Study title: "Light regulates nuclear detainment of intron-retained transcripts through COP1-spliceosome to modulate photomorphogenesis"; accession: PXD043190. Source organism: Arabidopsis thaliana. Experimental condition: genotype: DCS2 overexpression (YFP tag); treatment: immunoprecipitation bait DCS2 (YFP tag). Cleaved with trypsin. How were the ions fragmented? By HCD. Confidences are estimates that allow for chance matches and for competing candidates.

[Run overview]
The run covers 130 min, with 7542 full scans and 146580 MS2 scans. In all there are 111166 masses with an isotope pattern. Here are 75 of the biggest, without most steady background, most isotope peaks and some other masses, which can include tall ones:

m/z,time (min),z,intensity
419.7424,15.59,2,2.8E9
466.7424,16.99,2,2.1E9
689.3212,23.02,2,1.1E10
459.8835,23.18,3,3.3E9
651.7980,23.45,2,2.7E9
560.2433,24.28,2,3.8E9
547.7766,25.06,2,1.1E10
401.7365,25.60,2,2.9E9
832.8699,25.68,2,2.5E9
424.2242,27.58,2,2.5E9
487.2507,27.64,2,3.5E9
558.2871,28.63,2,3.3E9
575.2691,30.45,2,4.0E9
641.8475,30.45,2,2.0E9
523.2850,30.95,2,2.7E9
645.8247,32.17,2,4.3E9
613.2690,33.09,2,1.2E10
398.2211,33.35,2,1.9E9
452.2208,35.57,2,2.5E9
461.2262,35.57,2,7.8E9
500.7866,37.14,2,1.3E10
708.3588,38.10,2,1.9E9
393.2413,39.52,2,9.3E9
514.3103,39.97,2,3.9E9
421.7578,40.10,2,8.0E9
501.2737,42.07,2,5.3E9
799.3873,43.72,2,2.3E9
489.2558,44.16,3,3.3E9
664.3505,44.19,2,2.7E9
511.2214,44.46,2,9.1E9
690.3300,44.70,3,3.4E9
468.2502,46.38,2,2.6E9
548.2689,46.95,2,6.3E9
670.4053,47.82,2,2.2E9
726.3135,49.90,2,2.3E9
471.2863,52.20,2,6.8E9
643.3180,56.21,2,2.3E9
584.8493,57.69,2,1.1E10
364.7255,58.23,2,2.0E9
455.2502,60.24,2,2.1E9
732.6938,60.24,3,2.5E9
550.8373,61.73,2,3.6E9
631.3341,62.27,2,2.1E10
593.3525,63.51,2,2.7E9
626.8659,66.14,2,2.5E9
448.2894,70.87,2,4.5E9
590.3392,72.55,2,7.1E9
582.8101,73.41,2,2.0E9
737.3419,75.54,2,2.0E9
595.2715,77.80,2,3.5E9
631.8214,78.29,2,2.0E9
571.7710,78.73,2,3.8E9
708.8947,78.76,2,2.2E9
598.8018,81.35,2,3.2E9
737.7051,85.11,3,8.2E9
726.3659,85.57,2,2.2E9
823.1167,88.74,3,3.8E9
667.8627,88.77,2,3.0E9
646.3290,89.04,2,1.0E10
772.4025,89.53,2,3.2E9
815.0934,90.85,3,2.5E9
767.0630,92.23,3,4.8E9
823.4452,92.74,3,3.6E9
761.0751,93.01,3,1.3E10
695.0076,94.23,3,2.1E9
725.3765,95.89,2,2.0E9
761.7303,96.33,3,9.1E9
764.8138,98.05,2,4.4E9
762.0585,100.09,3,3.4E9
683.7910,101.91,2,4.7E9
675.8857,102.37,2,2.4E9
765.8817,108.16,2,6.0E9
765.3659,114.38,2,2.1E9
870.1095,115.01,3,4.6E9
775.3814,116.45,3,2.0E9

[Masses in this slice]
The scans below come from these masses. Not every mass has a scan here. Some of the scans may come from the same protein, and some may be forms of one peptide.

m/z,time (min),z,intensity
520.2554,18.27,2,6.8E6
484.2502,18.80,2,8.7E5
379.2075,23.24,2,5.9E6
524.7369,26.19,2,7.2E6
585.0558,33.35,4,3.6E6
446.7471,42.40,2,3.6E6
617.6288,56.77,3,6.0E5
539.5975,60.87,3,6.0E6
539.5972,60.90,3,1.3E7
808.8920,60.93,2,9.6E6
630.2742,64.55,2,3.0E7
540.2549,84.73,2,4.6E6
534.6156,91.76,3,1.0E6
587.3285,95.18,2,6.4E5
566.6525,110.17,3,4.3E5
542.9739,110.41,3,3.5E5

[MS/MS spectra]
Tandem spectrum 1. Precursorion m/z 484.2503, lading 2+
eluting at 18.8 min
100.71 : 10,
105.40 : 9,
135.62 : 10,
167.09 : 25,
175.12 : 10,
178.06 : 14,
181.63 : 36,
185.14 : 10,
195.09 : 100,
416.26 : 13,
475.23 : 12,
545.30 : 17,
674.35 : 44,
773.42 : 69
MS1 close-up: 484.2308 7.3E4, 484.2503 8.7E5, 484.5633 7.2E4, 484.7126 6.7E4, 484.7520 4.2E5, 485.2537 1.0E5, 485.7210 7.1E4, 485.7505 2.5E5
Labelled peaks:
y1 175.12
y4 416.26
y5 545.30
y6 674.35
y7 773.42
b2 195.09
a2 167.09
Candidate: GHVEEALGR
Confidence: confident, 99%

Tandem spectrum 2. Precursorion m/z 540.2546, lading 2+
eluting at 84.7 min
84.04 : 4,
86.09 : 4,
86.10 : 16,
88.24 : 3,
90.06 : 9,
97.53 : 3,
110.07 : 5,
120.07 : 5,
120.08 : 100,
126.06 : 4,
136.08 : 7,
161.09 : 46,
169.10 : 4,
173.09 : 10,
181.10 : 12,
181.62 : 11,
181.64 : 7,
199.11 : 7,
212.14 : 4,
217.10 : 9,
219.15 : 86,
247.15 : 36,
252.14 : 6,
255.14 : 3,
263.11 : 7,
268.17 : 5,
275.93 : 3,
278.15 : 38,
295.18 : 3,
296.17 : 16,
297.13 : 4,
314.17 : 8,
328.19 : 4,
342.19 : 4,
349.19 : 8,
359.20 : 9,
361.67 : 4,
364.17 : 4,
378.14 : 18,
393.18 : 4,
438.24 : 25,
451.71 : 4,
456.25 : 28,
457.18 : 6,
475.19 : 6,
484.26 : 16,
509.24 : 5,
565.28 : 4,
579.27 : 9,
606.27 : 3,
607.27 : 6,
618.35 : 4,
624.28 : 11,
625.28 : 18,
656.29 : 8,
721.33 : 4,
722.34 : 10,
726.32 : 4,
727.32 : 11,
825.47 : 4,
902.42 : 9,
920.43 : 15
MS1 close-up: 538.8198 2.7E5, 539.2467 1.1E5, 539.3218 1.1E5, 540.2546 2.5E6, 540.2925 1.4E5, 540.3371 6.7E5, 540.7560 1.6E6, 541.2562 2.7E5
Labelled peaks:
y1 90.06
y2 161.09
y4 359.20
y5 456.25
b2 247.15
b4 509.24
b5 624.28
b6 721.33
y5-H2O 438.24
b5-H2O 606.27
a2 219.15
internal TA 173.09
internal PT-H2O 181.10
internal PT 199.11
internal FD 263.11
internal PPT-H2O 278.15
internal PPT 296.17
internal FDD 378.14
internal FDDP 475.19
immonium F 120.08
Candidate: FVFDDPPTAA
Confidence: confident, 99%

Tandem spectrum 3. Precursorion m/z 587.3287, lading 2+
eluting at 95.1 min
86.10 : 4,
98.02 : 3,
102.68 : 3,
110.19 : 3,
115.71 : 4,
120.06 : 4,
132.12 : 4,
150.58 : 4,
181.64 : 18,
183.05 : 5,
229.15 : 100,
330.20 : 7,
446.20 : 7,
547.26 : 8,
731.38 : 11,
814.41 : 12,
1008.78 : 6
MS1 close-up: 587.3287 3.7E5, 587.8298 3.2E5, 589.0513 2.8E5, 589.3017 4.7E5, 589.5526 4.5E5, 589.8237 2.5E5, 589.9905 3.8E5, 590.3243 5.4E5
Labelled peaks:
y2 229.15
y3 330.20
b7 731.38
internal PANY 446.20
immonium L/I 86.10
Candidate: IPANYTALTPL
Confidence: likely, 70%

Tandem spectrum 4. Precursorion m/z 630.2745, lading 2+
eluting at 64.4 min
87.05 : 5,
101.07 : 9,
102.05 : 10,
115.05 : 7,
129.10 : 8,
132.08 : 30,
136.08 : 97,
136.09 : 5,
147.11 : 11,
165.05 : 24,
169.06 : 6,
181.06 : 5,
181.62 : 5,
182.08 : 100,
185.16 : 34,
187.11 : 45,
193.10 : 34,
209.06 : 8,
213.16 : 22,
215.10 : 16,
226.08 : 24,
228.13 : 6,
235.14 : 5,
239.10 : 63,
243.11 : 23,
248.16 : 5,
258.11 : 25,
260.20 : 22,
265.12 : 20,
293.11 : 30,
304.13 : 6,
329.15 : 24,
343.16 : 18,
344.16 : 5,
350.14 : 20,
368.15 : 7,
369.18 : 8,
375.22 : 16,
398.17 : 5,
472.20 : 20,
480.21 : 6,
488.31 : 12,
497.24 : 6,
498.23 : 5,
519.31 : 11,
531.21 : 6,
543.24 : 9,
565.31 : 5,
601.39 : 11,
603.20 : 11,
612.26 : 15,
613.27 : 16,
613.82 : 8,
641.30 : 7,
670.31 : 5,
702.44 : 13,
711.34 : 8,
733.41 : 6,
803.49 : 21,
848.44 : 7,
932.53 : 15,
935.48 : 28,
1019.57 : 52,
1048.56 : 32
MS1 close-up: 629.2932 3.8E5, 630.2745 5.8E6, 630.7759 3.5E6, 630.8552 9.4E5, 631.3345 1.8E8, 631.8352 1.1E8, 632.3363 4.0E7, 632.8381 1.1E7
Labelled peaks:
y1 182.08
y2 239.10
y3 368.15
y4 531.21
b2 215.10
b3 343.16
b4 472.20
b5 543.24
y3-H2O 350.14
b6-H2O 612.26
b7-H2O 711.34
a2 187.11
internal QEA 329.15
immonium Q 101.07
immonium E 102.05
immonium Y 136.08
Candidate: DVQEASVYEGY
Confidence: confident, 99%

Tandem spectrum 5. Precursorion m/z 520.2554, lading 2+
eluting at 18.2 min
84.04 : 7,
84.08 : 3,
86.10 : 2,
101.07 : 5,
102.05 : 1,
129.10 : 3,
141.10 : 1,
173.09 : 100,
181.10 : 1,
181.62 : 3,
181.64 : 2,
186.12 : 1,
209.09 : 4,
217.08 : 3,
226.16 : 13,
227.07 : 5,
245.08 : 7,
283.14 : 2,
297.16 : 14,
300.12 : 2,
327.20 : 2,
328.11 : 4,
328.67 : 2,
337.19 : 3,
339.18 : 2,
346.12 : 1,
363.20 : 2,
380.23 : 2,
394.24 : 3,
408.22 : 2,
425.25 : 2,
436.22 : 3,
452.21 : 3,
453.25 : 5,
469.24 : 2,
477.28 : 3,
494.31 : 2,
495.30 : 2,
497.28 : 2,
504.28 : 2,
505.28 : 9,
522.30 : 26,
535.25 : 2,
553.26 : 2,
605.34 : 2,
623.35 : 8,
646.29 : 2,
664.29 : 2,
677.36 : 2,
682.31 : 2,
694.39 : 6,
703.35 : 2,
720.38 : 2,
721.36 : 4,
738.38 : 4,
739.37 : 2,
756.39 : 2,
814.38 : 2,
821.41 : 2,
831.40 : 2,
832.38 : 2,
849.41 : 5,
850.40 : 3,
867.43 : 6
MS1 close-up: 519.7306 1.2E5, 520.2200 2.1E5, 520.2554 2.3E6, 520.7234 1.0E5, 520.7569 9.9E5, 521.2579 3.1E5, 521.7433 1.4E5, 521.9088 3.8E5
Labelled peaks:
y2 173.09
y5 469.24
y7 694.39
b2 245.08
b3 346.12
b7 739.37
b8 867.43
y3-H2O 283.14
y5-NH3 452.21
y7-NH3 677.36
y7-NH3 2+ 339.18
b2-H2O 227.07
b3-H2O 328.11
b5-H2O 553.26
b7-H2O 721.36
b8-H2O 849.41
b8-NH3 850.40
a1 102.05
a2 217.08
internal PK 226.16
internal PAQ 297.16
internal TPK 327.20
internal PKPA 394.24
internal KPAQ 425.25
internal PKPAQ 522.30
immonium E-H2O 84.04
immonium K-NH3 84.08
immonium Q 101.07
Candidate: EDTPKPAQPG
Confidence: confident, 99%

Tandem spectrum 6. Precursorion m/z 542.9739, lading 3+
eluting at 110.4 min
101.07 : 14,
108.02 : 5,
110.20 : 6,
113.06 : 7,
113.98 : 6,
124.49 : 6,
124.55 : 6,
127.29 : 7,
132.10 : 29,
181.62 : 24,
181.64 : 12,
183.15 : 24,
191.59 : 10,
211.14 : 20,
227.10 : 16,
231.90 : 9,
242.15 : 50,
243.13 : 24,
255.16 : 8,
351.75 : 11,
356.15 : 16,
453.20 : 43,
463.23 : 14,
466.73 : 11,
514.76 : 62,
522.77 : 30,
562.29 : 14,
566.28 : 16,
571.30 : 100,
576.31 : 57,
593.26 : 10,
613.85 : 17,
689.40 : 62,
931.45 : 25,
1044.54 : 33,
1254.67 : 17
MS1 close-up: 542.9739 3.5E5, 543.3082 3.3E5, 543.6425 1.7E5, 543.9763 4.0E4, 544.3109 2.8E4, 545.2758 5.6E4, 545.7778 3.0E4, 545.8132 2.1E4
Labelled peaks:
y1 132.10
b2 211.14
b5 576.31
b6 689.40
b9 1044.54
b9 2+ 522.77
b10 2+ 571.30
b11 1254.67
y2-H2O 242.15
y2-NH3 243.13
b10-H2O 2+ 562.29
a2 183.15
internal PE 227.10
internal PEE 356.15
internal PEEP 453.20
internal PEEPI 566.28
immonium Q 101.07
Candidate: IPEVHIPEEPILQL
Confidence: possible, 50%
Competing matches: IPEVHIPEEPLLQL (possible, 50%)

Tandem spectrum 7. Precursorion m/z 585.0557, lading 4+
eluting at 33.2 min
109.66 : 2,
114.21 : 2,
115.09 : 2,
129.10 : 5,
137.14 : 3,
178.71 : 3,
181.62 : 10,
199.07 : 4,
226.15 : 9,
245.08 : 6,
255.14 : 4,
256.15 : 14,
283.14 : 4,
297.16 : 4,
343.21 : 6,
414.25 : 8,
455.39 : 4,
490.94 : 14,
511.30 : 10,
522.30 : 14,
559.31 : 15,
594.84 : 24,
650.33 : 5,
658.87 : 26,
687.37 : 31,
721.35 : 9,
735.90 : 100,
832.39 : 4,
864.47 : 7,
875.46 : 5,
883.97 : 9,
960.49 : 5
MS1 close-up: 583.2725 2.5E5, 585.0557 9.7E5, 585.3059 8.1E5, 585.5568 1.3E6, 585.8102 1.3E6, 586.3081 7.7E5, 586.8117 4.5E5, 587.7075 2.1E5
Labelled peaks:
y3 343.21
y4 414.25
y5 511.30
y5 2+ 256.15
y10 864.47
y12 2+ 559.31
y13 2+ 594.84
y14 2+ 658.87
y15 2+ 687.37
y16 2+ 735.90
y16 3+ 490.94
y19 2+ 883.97
b2 245.08
y2-NH3 255.14
y19-NH3 2+ 875.46
b7-H2O 721.35
internal PK 226.15
internal QPG 283.14
internal PAQ 297.16
internal PKPAQ 522.30
Candidate: EDTPKPAQPGQAPRPAGGAPAAPR
Confidence: probable, 90%

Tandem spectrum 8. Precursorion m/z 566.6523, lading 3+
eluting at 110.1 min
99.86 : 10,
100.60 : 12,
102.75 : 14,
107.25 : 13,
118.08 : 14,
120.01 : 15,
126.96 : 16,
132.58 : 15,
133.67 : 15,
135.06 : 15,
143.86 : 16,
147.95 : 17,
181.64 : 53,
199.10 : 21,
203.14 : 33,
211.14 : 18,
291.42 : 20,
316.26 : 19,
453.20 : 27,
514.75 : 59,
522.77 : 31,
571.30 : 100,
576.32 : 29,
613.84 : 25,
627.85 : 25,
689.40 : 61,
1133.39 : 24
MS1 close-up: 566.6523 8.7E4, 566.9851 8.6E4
Labelled peaks:
y2 203.14
b2 211.14
b5 576.32
b6 689.40
b9 2+ 522.77
b10 2+ 571.30
b11 2+ 627.85
internal PEEP 453.20
Candidate: IPEVHIPEEPILQLA
Confidence: possible, 50%
Competing matches: IPEVHIPEEPLLQLA (possible, 50%)

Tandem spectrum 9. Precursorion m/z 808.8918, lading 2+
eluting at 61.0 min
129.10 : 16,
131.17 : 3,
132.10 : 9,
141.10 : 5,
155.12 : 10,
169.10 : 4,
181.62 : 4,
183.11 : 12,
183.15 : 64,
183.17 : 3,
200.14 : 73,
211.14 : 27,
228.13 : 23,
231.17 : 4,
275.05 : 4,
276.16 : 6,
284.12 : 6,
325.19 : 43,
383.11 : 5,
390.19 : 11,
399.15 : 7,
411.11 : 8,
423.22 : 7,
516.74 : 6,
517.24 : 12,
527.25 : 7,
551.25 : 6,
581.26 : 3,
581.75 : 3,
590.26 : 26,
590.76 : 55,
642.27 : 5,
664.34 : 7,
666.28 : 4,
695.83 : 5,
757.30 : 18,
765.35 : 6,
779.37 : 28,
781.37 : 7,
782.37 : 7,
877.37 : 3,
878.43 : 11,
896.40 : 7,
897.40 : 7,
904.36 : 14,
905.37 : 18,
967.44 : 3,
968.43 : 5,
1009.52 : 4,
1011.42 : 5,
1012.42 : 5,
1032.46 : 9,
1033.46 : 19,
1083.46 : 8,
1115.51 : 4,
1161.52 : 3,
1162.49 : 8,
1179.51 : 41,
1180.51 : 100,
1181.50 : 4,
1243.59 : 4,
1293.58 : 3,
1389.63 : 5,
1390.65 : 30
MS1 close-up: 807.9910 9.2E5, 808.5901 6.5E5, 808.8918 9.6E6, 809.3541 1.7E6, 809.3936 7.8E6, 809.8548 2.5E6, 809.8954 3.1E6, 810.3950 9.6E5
Labelled peaks:
y2 276.16
y3 423.22
y6 781.37
y7 896.40
y8 1011.42
y10 1179.51
y10 2+ 590.26
y12 1389.63
b2 228.13
b3 325.19
y10-H2O 1161.52
y10-NH3 1162.49
y10-H2O 2+ 581.26
y10-NH3 2+ 581.75
a2 200.14
internal PAD 284.12
internal PADD 399.15
internal PADDK 527.25
internal PADDKD 642.27
y7 iso1 897.40
y8 iso1 1012.42
Candidate: NLPIPADDKDDFKE
Confidence: confident, 99%

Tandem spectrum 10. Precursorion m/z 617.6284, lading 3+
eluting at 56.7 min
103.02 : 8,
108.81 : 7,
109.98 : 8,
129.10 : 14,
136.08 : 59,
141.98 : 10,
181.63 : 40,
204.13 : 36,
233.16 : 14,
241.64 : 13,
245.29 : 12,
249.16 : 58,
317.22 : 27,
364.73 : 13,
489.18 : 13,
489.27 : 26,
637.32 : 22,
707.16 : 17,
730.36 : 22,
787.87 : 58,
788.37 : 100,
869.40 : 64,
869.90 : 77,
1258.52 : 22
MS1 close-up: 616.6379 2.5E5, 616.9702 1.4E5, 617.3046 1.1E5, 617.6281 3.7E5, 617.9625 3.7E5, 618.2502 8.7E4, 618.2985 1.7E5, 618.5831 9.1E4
Labelled peaks:
y2 204.13
y3 317.22
y5 489.27
y12 2+ 637.32
y14 2+ 730.36
y15 2+ 787.87
y16 2+ 869.40
y1-H2O 129.10
a2 249.16
immonium Y 136.08
y15 2+ iso1 788.37
y16 2+ iso1 869.90
Candidate: IYDADDRGEVIDGDLGK
Confidence: probable, 90%

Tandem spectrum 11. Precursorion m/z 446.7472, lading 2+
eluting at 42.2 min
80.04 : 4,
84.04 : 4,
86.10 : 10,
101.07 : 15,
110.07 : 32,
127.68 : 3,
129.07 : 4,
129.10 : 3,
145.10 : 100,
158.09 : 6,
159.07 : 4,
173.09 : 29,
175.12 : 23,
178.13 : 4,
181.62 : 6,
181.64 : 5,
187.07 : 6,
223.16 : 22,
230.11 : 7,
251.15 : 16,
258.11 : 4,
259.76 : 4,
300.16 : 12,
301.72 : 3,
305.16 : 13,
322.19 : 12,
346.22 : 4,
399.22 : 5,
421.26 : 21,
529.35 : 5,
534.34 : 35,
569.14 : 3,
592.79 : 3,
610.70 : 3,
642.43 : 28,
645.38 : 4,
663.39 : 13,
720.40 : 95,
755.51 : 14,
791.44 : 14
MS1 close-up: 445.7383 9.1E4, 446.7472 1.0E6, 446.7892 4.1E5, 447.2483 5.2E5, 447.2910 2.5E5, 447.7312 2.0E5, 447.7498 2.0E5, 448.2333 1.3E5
Labelled peaks:
y1 175.12
y2 322.19
y3 421.26
y4 534.34
y5 663.39
y6 720.40
y7 791.44
b2 173.09
b3 230.11
y1-NH3 158.09
y2-NH3 305.16
y5-H2O 645.38
a2 145.10
internal AG-CO 101.07
internal AG 129.07
internal GE-CO 159.07
internal GE 187.07
internal AGE 258.11
internal GEI 300.16
internal GEIV 399.22
immonium E-H2O 84.04
immonium L/I 86.10
Candidate: TAGEIVFR
Confidence: confident, 99%

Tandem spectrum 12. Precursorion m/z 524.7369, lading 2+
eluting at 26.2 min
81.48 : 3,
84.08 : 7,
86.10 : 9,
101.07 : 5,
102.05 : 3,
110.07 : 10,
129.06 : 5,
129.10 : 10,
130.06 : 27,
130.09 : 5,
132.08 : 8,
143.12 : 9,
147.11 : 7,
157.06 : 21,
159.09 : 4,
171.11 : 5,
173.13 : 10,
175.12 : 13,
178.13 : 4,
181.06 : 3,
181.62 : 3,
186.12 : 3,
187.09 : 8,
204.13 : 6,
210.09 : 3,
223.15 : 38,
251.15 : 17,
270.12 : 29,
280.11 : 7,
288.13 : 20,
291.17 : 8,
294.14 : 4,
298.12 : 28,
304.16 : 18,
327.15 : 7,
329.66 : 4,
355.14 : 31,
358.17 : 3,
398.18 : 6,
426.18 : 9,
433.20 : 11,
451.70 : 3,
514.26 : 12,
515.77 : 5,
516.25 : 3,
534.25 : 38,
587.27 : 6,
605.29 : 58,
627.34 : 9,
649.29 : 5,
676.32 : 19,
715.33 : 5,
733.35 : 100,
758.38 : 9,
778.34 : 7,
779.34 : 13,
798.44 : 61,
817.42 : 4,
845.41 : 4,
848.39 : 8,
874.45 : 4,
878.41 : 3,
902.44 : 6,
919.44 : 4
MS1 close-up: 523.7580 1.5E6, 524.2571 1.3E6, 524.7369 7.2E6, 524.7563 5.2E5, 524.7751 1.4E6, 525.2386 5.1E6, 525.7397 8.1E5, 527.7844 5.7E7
Labelled peaks:
y1 175.12
y2 304.16
y3 433.20
y4 534.25
y5 605.29
y6 676.32
y7 733.35
y5-H2O 587.27
y5-H2O 2+ 294.14
y6-H2O 2+ 329.66
y7-H2O 715.33
y7-H2O 2+ 358.17
y8-NH3 2+ 451.70
b2-H2O 298.12
b3-H2O 355.14
b4-H2O 426.18
a1 102.05
a2 288.13
internal GA-CO 101.07
internal GA 129.06
immonium W 159.09
Candidate: EWGAATEER
Confidence: confident, 99%
Probable second peptide in the scan: LREDIMSGK, 2+, precursor 524.78. Ions: y1 147.11, y2 204.13, y3 291.17, b4 514.26, b5 627.34, b6 758.38, b7 845.41, b8 902.44

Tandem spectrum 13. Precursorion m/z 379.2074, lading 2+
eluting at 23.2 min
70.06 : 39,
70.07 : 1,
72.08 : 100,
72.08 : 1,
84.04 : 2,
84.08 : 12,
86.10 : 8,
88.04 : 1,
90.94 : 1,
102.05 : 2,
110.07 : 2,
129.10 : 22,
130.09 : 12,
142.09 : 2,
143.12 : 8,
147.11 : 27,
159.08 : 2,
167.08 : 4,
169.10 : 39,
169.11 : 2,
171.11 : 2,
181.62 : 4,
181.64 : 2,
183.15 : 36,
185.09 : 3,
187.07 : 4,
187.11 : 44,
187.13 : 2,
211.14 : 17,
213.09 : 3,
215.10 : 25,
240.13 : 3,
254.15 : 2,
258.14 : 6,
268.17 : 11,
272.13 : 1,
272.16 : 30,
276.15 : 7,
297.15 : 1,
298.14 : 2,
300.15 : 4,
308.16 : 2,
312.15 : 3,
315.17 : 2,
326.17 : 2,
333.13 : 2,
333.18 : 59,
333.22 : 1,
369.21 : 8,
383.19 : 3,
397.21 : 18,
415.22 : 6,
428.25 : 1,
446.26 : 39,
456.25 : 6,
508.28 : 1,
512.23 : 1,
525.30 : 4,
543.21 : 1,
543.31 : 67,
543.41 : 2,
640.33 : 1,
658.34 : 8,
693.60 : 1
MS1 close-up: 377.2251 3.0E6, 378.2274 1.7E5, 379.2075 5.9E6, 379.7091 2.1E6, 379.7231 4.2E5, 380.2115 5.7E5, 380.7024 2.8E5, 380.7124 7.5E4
Labelled peaks:
y1 147.11
y2 276.15
y3 333.18
y4 446.26
y5 543.31
y5 2+ 272.16
y6 658.34
b2 215.10
b3 312.15
y1-H2O 129.10
y1-NH3 130.09
y2-H2O 258.14
y3-H2O 315.17
y4-H2O 428.25
y5-H2O 525.30
y6-H2O 640.33
a2 187.11
internal LG-CO 143.12
internal GE-CO 159.08
internal LG 171.11
internal PL-CO 183.15
internal DP-CO 185.09
internal GE 187.07
internal PL 211.14
internal DP 213.09
internal PLG 268.17
internal LGE 300.15
internal DPL 326.17
internal DPLG 383.19
internal PLGE 397.21
immonium P 70.06
immonium V 72.08
immonium E-H2O 84.04
immonium K-NH3 84.08
immonium L/I 86.10
immonium D 88.04
immonium E 102.05
Candidate: VDPLGEK
Confidence: probable, 95%

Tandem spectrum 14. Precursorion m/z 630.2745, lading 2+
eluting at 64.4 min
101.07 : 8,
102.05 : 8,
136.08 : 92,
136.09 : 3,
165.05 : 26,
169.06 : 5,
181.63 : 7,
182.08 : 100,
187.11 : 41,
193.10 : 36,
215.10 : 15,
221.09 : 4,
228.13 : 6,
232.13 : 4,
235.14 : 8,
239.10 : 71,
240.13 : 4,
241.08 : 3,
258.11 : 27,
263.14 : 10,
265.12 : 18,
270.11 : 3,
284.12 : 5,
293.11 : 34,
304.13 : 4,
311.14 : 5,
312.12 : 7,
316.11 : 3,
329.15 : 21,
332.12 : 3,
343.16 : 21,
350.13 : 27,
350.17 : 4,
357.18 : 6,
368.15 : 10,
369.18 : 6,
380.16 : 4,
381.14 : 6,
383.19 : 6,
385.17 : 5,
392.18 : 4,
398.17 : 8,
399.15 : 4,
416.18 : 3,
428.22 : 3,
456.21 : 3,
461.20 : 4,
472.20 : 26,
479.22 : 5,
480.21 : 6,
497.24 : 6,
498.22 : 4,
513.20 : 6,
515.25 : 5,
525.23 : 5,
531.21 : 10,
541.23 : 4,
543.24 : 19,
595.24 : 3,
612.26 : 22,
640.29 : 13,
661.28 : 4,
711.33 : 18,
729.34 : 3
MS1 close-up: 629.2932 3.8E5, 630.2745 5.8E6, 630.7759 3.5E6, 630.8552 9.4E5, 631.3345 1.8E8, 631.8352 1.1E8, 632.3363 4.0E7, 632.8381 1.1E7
Same precursor as scan 4 and at about the same time. Shared peaks include scan 4's b2, b3, b4, b5, y1, y2, y3 and y4.
Labelled peaks:
y1 182.08
y2 239.10
y3 368.15
y4 531.21
b2 215.10
b3 343.16
b4 472.20
b5 543.24
b7 729.34
y2-H2O 221.09
y3-H2O 350.13
y4-H2O 513.20
b5-H2O 525.23
b6-H2O 612.26
b7-H2O 711.33
a2 187.11
a5 515.25
internal VQ 228.13
internal VY-CO 235.14
internal QE 258.11
internal VY 263.14
internal YE-CO 265.12
internal YE 293.11
internal QEA-H2O 311.14
internal QEA 329.15
internal VQE 357.18
internal VYE 392.18
internal QEAS 416.18
internal VQEA 428.22
internal SVYE 479.22
immonium Q 101.07
immonium E 102.05
immonium Y 136.08
Candidate: DVQEASVYEGY
Confidence: confident, 99%

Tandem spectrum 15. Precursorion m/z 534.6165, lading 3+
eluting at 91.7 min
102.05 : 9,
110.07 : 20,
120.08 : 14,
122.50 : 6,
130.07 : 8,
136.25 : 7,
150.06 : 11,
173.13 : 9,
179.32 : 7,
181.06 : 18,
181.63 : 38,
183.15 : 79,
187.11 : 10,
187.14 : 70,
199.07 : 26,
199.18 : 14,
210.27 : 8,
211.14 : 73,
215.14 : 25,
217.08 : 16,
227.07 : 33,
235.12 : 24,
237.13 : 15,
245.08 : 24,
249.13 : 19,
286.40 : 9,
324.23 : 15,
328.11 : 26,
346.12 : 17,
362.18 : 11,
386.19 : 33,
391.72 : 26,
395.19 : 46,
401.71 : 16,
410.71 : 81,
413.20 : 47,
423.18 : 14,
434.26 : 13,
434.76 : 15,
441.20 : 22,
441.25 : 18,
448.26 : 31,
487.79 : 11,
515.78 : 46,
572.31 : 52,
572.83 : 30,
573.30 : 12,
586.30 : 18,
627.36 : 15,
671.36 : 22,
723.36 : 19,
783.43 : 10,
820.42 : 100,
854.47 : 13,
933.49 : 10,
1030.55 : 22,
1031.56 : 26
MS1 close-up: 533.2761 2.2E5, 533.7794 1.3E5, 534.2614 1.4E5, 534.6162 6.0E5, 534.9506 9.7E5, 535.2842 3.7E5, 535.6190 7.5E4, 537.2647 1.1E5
Labelled peaks:
y1 150.06
y2 249.13
y3 386.19
y5 586.30
y6 723.36
y6 2+ 362.18
y7 820.42
y7 2+ 410.71
y8 933.49
y9 1030.55
y9 2+ 515.78
y10 2+ 572.31
b2 245.08
b3 346.12
y7-H2O 2+ 401.71
b2-H2O 227.07
b3-H2O 328.11
b4-H2O 441.20
a1 102.05
a2 217.08
internal LP-CO 183.15
internal TI-CO 187.14
internal LP 211.14
internal TI 215.14
internal PH 235.12
internal VH 237.13
internal ILP 324.23
internal PHTVHV 671.36
immonium H 110.07
y9 iso1 1031.56
Candidate: EDTILPLPHTVHVM
Confidence: confident, 99%

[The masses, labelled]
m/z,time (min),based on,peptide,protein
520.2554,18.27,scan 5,EDTPKPAQPG,RPS26C
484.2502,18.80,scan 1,GHVEEALGR,At2g37230
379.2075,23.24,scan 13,VDPLGEK,RTNLB1
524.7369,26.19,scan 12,EWGAATEER,ATOZI1
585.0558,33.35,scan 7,EDTPKPAQPGQAPRPAGGAPAAPR,RPS26C
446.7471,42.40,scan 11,TAGEIVFR,AAE7
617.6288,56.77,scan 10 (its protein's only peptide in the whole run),IYDADDRGEVIDGDLGK,STL1 (rests on one peptide)
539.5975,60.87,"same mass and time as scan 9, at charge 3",NLPIPADDKDDFKE,BASS2
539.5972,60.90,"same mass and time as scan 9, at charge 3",NLPIPADDKDDFKE,BASS2
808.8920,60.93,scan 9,NLPIPADDKDDFKE,BASS2
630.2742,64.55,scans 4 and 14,DVQEASVYEGY,RPS26C (or a close relative)
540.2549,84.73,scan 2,FVFDDPPTAA,AIG2B
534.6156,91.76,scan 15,EDTILPLPHTVHVM,AAE7
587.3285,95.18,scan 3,IPANYTALTPL (uncertain),"AAE7, if the peptide is right"
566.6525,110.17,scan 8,IPEVHIPEEPILQLA (I or L uncertain),RTNLB1 (or a close relative)
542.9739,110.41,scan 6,IPEVHIPEEPILQL (I or L uncertain),RTNLB1 (or a close relative)

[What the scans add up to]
- Scans 4, 5, 7 and 14: 3 peptides of Small ribosomal subunit protein eS26x (RPS26C, Q9LYK9). These scans cover residues 52-62 and 106-129 of its 130 residues. 1 of the peptides could also come from a close relative.
- Scans 6, 8 and 13: 3 peptides of Reticulon-like protein B1 (RTNLB1, Q9SUR3). These scans cover residues 154-168 and 238-244 of its 275 residues. 2 of the peptides could also come from a close relative.
- Scans 11 and 15: 2 peptides of Acetate/butyrate--CoA ligase AAE7, peroxisomal (AAE7, Q8VZF1). These scans cover residues 305-318 and 403-410 of its 569 residues. Scan 3 may belong here too.